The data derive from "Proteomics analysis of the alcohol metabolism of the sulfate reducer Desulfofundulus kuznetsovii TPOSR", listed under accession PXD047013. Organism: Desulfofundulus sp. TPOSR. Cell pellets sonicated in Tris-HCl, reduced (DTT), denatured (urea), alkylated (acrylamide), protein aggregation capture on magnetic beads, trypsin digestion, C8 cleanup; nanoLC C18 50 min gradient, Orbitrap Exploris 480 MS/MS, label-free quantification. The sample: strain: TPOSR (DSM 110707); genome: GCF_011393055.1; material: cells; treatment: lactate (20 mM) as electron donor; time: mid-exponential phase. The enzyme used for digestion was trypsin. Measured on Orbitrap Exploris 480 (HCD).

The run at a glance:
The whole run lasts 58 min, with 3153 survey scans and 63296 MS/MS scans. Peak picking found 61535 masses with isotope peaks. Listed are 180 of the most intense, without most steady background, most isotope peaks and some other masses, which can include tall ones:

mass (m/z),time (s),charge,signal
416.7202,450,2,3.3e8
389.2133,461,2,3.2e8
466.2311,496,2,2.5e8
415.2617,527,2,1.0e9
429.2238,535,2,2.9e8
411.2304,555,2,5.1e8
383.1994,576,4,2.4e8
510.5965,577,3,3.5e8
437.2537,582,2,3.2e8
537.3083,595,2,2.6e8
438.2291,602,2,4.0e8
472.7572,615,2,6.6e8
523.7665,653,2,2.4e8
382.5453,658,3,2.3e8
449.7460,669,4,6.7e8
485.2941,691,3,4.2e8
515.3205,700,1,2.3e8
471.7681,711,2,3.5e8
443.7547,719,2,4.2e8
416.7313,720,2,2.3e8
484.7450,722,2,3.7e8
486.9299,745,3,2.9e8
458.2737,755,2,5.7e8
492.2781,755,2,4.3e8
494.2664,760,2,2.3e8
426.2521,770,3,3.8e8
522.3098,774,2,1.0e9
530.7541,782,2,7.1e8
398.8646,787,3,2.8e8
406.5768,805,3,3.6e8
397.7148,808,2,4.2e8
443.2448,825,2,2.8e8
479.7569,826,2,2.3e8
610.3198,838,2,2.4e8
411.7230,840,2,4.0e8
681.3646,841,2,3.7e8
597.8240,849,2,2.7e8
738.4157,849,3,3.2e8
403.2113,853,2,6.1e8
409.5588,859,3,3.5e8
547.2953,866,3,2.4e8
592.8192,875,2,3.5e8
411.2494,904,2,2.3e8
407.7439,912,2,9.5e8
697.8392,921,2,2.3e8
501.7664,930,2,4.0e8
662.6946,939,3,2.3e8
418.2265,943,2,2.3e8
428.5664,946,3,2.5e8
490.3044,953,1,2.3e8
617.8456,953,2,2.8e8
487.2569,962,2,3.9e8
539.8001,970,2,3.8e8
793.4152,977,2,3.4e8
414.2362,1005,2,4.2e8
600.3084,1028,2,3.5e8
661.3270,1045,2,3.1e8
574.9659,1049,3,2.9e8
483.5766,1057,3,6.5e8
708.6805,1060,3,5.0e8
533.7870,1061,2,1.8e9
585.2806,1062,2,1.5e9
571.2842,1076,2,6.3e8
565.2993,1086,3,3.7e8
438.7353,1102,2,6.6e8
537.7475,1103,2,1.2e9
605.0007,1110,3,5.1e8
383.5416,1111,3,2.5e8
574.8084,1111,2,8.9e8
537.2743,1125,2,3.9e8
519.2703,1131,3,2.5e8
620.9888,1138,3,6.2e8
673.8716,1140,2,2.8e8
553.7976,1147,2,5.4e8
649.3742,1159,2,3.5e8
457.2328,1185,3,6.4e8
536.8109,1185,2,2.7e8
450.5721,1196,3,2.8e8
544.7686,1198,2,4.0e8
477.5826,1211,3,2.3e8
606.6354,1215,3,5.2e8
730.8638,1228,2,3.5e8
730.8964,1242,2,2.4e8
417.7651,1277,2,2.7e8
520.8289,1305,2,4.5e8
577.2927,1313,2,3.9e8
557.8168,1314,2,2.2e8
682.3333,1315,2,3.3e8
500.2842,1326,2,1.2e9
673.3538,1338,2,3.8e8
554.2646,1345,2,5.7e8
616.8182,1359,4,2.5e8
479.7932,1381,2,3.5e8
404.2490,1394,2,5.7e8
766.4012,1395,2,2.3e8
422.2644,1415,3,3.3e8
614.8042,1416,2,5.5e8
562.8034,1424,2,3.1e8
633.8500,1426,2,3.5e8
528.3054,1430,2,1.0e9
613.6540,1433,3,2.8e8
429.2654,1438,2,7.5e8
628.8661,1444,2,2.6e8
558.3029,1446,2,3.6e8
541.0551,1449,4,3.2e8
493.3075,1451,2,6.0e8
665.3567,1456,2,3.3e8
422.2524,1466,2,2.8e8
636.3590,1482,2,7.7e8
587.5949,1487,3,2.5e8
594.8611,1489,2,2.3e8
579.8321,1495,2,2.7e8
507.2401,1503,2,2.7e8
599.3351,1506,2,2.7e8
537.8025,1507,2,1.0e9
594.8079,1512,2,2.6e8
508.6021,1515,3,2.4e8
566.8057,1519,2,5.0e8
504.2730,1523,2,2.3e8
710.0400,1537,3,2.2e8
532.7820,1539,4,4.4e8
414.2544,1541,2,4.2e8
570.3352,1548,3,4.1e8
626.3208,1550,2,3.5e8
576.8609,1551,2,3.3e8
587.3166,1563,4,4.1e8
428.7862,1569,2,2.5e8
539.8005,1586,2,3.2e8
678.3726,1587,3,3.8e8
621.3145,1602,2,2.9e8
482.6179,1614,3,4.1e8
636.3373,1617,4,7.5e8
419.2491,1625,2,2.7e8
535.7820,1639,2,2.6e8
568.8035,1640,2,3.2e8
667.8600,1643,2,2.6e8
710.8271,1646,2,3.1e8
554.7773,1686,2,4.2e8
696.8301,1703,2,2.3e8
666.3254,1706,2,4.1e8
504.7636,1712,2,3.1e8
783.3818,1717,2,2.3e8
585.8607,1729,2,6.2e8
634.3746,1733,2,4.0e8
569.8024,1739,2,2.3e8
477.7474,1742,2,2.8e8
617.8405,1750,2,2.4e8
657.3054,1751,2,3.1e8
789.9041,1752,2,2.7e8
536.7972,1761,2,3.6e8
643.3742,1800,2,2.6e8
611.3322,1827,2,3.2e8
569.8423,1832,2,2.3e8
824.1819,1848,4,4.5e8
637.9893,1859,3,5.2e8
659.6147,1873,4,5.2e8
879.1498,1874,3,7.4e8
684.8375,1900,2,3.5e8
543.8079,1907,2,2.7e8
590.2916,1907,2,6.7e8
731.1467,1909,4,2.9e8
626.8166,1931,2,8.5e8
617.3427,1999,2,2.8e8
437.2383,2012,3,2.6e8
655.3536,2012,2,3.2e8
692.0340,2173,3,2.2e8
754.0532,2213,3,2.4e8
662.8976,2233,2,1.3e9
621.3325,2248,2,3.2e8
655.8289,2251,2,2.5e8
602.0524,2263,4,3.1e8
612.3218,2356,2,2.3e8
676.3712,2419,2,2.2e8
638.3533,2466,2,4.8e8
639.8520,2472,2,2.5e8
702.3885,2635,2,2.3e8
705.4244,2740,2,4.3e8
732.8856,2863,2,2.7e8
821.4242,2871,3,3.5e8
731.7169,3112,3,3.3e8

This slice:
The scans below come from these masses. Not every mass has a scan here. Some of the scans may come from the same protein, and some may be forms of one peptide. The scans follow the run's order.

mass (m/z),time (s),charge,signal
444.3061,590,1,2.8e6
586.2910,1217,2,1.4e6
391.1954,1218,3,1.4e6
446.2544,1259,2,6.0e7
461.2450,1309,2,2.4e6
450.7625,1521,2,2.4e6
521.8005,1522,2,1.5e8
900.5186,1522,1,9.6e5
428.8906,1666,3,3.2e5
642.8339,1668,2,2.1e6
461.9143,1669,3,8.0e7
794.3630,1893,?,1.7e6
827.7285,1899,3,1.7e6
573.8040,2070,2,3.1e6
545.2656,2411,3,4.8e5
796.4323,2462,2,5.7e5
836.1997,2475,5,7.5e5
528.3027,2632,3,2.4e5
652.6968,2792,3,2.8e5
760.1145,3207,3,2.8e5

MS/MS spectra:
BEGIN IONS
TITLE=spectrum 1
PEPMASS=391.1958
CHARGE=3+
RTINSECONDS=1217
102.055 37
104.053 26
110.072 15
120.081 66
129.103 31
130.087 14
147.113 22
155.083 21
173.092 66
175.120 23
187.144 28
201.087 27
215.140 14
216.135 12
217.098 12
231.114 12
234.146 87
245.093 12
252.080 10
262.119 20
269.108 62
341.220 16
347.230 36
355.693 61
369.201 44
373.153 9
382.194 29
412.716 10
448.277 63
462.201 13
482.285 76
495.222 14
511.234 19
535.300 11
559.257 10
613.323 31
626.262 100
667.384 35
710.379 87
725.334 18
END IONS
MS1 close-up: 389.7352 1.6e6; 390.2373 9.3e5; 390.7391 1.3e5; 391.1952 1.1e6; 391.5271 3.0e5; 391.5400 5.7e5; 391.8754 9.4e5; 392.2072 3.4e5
Proposed peptides:
1. AEFNPMLGHR: 99%
Fragment annotation: 102.055 is imm(E); 104.053 is imm(M); 110.072 is imm(H); 120.081 is imm(F); 173.092 is a2; 175.120 is y1; 201.087 is b2; 262.119 is int(FN); 355.693 is y6++; 369.201 is y3; 412.716 is y7++; 462.201 is b4; 482.285 is y4; 559.257 is b5; 613.323 is y5; 710.379 is y6

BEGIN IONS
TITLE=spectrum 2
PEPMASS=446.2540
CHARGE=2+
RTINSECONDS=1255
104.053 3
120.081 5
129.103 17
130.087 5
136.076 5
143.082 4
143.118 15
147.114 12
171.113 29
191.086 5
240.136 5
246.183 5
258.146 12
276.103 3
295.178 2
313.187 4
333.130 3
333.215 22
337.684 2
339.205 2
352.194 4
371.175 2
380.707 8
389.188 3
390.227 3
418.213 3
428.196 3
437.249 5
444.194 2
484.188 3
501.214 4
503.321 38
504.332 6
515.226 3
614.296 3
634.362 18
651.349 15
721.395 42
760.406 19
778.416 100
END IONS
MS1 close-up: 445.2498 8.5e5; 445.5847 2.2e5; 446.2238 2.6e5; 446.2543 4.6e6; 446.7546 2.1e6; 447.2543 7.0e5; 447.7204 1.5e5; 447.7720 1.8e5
Proposed peptides: unknown

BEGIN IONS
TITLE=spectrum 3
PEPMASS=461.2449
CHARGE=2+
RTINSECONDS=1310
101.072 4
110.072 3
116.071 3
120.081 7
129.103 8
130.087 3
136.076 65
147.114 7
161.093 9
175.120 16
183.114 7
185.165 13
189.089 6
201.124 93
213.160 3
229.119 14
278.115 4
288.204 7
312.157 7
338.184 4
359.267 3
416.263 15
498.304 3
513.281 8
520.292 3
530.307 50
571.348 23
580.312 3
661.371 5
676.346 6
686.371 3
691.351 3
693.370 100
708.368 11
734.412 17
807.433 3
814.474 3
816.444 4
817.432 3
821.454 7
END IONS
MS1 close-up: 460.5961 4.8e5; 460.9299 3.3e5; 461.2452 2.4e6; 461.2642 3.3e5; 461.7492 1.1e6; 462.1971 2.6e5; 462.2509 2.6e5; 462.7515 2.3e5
Proposed peptides:
1. DLYNQIR: 90%
Fragment annotation: 101.072 is imm(Q); 136.076 is imm(Y); 175.120 is y1; 201.124 is a2; 229.119 is b2; 278.115 is int(YN); 288.204 is y2; 416.263 is y3; 513.281 is y4-NH3; 530.307 is y4; 676.346 is y5-NH3; 693.370 is y5

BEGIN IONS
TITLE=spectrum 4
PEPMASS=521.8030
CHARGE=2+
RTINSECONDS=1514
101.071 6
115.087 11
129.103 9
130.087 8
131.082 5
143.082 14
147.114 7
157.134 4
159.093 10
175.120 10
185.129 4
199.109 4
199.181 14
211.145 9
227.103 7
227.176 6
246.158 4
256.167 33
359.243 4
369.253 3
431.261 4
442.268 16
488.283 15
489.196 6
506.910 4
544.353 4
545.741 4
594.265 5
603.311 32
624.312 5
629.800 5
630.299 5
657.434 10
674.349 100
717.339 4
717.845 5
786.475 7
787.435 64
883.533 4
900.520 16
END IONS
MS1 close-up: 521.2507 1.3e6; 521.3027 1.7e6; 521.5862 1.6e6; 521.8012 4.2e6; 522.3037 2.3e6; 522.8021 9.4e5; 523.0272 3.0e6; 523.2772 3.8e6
Proposed peptides:
1. AALLADEIAR: 99%
Fragment annotation: 115.087 is a2; 143.082 is b2; 157.134 is int(AL-CO); 175.120 is y1; 185.129 is int(AL); 199.181 is int(LL-CO); 227.176 is int(LL); 246.158 is y2; 256.167 is b3; 359.243 is y3; 369.253 is b4; 488.283 is y4; 603.311 is y5; 674.349 is y6; 787.435 is y7; 900.520 is y8

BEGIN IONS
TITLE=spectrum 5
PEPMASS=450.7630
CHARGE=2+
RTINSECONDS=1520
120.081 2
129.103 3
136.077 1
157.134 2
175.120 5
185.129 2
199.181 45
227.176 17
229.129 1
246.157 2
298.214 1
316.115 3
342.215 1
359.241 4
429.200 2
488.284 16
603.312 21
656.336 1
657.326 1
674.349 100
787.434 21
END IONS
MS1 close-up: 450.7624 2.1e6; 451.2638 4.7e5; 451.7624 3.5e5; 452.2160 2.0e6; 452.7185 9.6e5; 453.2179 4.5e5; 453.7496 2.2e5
Compared with scan 4, this peptide measures about 142.08 Da lighter. The two peak together, so the shorter may have broken off the longer in the ion source. Recurring here: scan 4's y1, y2, y3, y4, y5, y6 and y7. Moved by the same mass: scan 4's b4 to 227.176 (b2 here).
Proposed peptides:
1. LLADEIAR: 99%
Fragment annotation: 157.134 is int(LA-CO); 175.120 is y1; 185.129 is int(LA); 199.181 is a2; 227.176 is b2; 229.129 is y2-NH3; 246.157 is y2; 298.214 is b3; 316.115 is int(ADE); 342.215 is y3-NH3; 359.241 is y3; 429.200 is int(LADE); 488.284 is y4; 603.312 is y5; 656.336 is y6-H2O; 657.326 is y6-NH3; 674.349 is y6; 787.434 is y7

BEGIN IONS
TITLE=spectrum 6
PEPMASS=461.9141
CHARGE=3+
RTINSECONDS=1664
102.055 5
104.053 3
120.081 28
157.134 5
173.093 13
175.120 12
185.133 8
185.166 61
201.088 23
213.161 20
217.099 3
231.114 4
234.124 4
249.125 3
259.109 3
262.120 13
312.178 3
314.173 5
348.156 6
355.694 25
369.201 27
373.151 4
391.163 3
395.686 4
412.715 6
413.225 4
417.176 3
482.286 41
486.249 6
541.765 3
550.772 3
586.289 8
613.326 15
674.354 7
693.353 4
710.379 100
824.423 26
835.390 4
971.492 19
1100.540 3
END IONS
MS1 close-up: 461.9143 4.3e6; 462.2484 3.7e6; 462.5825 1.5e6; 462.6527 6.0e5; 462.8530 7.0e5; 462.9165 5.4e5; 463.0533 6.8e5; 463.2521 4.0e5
Against scan 1, this peptide measures about 212.15 Da heavier. The peaks in common include scan 1's y1, y3, y4, y5, y6, y6++ and y7++. Shifted by that mass: that scan's b4 to 674.354 (b6 here).
Proposed peptides:
1. VLAEFNPMLGHR: 99%
Fragment annotation: 102.055 is imm(E); 104.053 is imm(M); 120.081 is imm(F); 173.093 is int(AE-CO); 175.120 is y1; 185.166 is a2; 201.088 is int(AE); 213.161 is b2; 234.124 is int(FN-CO); 262.120 is int(FN); 312.178 is y2; 314.173 is int(LAE); 348.156 is int(AEF); 355.694 is y6++; 369.201 is y3; 373.151 is int(EFN-H2O); 391.163 is int(EFN); 412.715 is y7++; 482.286 is y4; 486.249 is y8++; 541.765 is y9-H2O++; 550.772 is y9++; 586.289 is y10++; 613.326 is y5; 674.354 is b6; 693.353 is y6-NH3; 710.379 is y6; 824.423 is y7; 971.492 is y8; 1100.540 is y9

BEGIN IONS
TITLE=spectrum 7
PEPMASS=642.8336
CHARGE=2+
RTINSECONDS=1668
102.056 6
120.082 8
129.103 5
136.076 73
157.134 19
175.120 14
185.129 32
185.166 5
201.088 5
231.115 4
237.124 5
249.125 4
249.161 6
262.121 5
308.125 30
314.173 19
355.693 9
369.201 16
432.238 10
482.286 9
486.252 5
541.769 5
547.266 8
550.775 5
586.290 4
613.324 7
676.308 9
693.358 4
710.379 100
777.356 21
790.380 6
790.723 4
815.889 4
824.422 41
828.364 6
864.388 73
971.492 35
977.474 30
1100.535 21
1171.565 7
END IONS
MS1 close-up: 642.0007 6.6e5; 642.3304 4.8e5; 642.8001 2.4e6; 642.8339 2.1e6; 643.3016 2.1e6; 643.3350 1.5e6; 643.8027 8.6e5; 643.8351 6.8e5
Compared with scan 6, this peptide measures about 99.07 Da lighter. The two peak together, so the shorter may have broken off the longer in the ion source. The peaks in common include scan 6's y6, y6++, y7, y8, y8++, y9, y9++ and y10++.
Proposed peptides:
1. LAEFNPMLGHR: 99%
Fragment annotation: 102.056 is imm(E); 120.082 is imm(F); 157.134 is a2; 175.120 is y1; 185.129 is b2; 201.088 is int(AE); 262.121 is int(FN); 314.173 is b3; 355.693 is y6++; 369.201 is y3; 482.286 is y4; 486.252 is y8++; 541.769 is y9-H2O++; 547.266 is b10-NH3++; 550.775 is y9++; 586.290 is y10++; 613.324 is y5; 693.358 is y6-NH3; 710.379 is y6; 824.422 is y7; 971.492 is y8; 1100.535 is y9; 1171.565 is y10

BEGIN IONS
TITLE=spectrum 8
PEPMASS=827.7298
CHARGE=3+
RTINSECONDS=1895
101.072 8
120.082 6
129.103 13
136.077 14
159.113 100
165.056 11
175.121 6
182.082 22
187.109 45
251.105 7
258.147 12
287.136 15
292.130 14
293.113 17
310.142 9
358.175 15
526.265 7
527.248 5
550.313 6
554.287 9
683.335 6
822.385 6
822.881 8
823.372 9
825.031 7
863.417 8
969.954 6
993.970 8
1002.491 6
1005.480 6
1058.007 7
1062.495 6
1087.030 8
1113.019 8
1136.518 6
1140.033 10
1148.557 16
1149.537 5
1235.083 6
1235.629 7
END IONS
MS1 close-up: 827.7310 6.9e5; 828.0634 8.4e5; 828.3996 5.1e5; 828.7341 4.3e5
Proposed peptides: not identified

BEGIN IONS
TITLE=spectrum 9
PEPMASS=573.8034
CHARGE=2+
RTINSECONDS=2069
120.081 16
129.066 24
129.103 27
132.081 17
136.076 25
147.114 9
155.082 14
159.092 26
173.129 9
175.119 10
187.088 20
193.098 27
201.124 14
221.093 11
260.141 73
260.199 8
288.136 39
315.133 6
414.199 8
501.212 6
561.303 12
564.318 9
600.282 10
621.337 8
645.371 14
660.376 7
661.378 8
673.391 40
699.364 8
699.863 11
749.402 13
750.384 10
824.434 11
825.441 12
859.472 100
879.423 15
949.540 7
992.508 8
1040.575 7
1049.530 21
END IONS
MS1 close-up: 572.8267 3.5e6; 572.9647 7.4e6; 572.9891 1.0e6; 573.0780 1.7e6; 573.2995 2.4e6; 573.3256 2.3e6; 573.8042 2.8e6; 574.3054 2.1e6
Proposed peptides:
1. TWWGEQVLK: 99%
Fragment annotation: 129.103 is y1-H2O; 147.114 is y1; 159.092 is imm(W); 260.141 is a2; 260.199 is y2; 288.136 is b2; 315.133 is int(GEQ); 414.199 is int(GEQV); 501.212 is int(WGEQ); 673.391 is y6; 859.472 is y7

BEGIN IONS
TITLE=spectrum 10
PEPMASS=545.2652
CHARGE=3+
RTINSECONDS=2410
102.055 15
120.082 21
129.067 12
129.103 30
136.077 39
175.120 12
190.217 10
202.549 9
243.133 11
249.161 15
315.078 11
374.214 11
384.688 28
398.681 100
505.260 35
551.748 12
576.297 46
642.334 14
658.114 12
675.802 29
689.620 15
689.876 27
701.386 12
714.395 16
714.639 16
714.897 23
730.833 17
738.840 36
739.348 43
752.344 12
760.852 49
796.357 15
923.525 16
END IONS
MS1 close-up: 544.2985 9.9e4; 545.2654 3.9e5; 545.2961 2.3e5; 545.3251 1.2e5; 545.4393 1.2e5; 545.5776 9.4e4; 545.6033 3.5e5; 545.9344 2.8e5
Proposed peptides:
1. LGITFPEVYAMQAR with a calcium ion in place of two protons (+37.947 Da) (unlocalised): 90%
Fragment annotation: 120.082 is imm(F); 136.077 is imm(Y); 175.120 is y1; 374.214 is y3; 505.260 is y4; 576.297 is y5; 675.802 is y11++; 739.348 is y6; 752.344 is y13-NH3++; 760.852 is y13++; 796.357 is b7

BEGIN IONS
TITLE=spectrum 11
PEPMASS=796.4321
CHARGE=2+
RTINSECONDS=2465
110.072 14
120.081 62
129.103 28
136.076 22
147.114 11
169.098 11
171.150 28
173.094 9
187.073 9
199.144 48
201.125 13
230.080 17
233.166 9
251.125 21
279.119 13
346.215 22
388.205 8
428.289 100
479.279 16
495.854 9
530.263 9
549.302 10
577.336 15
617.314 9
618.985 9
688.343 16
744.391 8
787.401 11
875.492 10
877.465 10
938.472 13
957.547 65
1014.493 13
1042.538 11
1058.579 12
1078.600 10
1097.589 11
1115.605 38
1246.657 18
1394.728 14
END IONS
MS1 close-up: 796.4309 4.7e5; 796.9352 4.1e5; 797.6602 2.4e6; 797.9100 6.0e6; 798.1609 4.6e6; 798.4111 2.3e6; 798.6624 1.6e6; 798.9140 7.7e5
Proposed peptides:
1. VVFMGTPDFAVPALK: 99%
Fragment annotation: 120.081 is imm(F); 129.103 is y1-H2O; 147.114 is y1; 169.098 is int(PA); 171.150 is a2; 199.144 is b2; 251.125 is int(FM-CO); 279.119 is int(FM); 346.215 is b3; 428.289 is y4; 479.279 is y9++; 530.263 is int(PDFAV); 549.302 is y11-H2O++; 617.314 is b6-H2O; 957.547 is y9; 1115.605 is y11; 1246.657 is y12

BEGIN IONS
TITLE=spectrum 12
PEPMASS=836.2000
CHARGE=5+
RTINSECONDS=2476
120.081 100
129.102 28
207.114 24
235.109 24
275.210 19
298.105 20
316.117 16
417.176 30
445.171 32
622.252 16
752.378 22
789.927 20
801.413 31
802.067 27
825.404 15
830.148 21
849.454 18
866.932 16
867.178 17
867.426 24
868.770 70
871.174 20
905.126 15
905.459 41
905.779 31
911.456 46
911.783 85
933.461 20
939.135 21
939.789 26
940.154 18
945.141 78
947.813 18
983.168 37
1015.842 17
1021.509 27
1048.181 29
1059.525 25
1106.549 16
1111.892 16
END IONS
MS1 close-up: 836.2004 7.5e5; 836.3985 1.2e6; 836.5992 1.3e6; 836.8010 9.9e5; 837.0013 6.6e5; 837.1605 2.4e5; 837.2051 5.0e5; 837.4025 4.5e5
Proposed peptides:
1. EADFFSFGTNDLTQTTFGFSRDDAEGKFLHEYVEKK: 60%
Fragment annotation: 120.081 is imm(F); 129.102 is y1-H2O; 275.210 is y2; 298.105 is b3-H2O; 316.117 is b3; 445.171 is b4-H2O; 752.378 is y19+++; 801.413 is y20+++; 868.770 is y22+++; 911.456 is y23+++; 911.783 is y23+++ M+1; 945.141 is y24+++; 1111.892 is y29+++

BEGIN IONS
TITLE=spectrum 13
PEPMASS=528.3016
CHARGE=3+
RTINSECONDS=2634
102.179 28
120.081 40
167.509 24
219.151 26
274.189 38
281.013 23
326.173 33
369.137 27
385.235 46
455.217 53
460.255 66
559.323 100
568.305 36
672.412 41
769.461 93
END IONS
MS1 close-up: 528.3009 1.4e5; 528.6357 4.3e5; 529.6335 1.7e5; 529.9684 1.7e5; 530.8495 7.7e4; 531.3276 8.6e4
Proposed peptides:
1. VFPEVEIPLVGEVR: 90%
Fragment annotation: 120.081 is imm(F); 219.151 is a2; 274.189 is y2; 326.173 is int(PEV); 385.235 is y7++; 455.217 is int(PEVE); 460.255 is y4; 559.323 is y5; 568.305 is int(PEVEI); 672.412 is y6; 769.461 is y7

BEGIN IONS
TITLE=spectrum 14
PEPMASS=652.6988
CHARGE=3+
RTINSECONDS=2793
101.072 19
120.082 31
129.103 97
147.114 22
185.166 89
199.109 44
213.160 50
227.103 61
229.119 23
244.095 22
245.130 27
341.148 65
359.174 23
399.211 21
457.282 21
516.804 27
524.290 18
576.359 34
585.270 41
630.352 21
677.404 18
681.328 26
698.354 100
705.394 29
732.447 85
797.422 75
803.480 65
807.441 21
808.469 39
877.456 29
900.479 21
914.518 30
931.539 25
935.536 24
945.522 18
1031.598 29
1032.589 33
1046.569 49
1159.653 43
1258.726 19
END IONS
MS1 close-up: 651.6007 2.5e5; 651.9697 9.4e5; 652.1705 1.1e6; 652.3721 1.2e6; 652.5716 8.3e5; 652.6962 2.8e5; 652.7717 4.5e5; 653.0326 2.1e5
Proposed peptides:
1. PENPFIVLDQAGVGKLMK: 99%
Fragment annotation: 101.072 is imm(Q); 120.082 is imm(F); 129.103 is y1-H2O; 147.114 is y1; 185.166 is int(IV-CO); 199.109 is a2; 213.160 is int(IV); 227.103 is b2; 229.119 is int(LD); 244.095 is int(EN); 245.130 is int(PF); 341.148 is b3; 359.174 is int(NPF); 457.282 is int(PFIV); 576.359 is y5; 585.270 is b5; 677.404 is y13-H2O++; 681.328 is b6-NH3; 698.354 is b6; 732.447 is y7; 797.422 is b7; 803.480 is y8; 808.469 is y15++; 914.518 is y9-NH3; 931.539 is y9; 1046.569 is y10; 1159.653 is y11; 1258.726 is y12

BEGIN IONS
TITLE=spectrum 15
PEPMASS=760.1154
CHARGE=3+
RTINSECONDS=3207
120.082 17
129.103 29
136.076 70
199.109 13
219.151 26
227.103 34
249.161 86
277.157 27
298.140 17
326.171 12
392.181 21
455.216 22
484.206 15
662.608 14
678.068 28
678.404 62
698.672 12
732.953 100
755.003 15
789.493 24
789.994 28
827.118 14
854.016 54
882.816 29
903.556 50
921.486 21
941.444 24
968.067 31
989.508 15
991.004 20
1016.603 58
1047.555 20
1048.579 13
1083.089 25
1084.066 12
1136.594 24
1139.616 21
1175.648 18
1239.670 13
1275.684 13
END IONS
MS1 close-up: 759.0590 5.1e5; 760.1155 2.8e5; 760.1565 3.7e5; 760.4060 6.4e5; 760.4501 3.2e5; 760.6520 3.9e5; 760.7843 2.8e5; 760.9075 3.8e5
Proposed peptides:
1. VFPEVEIPLVGEVRELALLR: 90%
Fragment annotation: 120.082 is imm(F); 219.151 is a2; 326.171 is int(PEV); 455.216 is int(PEVE); 678.068 is y18+++; 678.404 is y18+++ M+1; 732.953 is y13++; 789.493 is y14++; 789.994 is y14++ M+1; 854.016 is y15++; 903.556 is y16++; 968.067 is y17++; 1016.603 is y18++

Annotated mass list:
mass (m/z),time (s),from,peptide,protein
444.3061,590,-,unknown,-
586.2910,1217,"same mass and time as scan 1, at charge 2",AEFNPMLGHR,"Pyruvate, phosphate dikinase (A0A1M6A5N3)"
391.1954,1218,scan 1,AEFNPMLGHR,"Pyruvate, phosphate dikinase (A0A1M6A5N3)"
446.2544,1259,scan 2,unknown,-
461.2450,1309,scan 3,DLYNQIR,fmt
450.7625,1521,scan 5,LLADEIAR,"Pyruvate, phosphate dikinase (A0A1M6A5N3)"
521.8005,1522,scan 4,AALLADEIAR,"Pyruvate, phosphate dikinase (A0A1M6A5N3)"
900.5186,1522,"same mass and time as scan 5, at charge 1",LLADEIAR,"Pyruvate, phosphate dikinase (A0A1M6A5N3)"
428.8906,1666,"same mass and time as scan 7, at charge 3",LAEFNPMLGHR,"Pyruvate, phosphate dikinase (A0A1M6A5N3)"
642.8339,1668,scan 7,LAEFNPMLGHR,"Pyruvate, phosphate dikinase (A0A1M6A5N3)"
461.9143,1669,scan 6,VLAEFNPMLGHR,"Pyruvate, phosphate dikinase (A0A1M6A5N3)"
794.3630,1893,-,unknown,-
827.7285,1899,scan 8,unknown,-
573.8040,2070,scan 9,TWWGEQVLK,fmt
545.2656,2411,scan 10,LGITFPEVYAMQAR with a calcium ion in place of two protons (+37.947 Da); the site is not settled,"Pyruvate, phosphate dikinase (A0A1M6A5N3)"
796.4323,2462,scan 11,VVFMGTPDFAVPALK,fmt
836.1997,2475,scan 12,EADFFSFGTNDLTQTTFGFSRDDAEGKFLHEYVEKK (uncertain),"Pyruvate, phosphate dikinase (A0A1M6A5N3), if the peptide is right"
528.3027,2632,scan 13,VFPEVEIPLVGEVR,"Pyruvate, phosphate dikinase (A0A1M6A5N3)"
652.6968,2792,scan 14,PENPFIVLDQAGVGKLMK,"Pyruvate, phosphate dikinase (A0A1M6A5N3)"
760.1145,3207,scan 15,VFPEVEIPLVGEVRELALLR,"Pyruvate, phosphate dikinase (A0A1M6A5N3)"

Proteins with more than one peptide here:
- Scans 1, 4, 5, 6, 7, 10, 13, 14 and 15: 9 peptides of Pyruvate, phosphate dikinase (SAMN02745219_00017, A0A1M6A5N3, Desulfofundulus thermosubterraneus). These scans cover residues 660-671, 675-688, 704-723, 754-763 and 802-819 of its 880 residues. Scan 12 may belong here too.
- Scans 3, 9 and 11: 3 peptides of Methionyl-tRNA formyltransferase (fmt, A0A1M6BPJ3, Desulfofundulus thermosubterraneus). These scans cover residues 3-17, 219-225 and 235-243 of its 318 residues.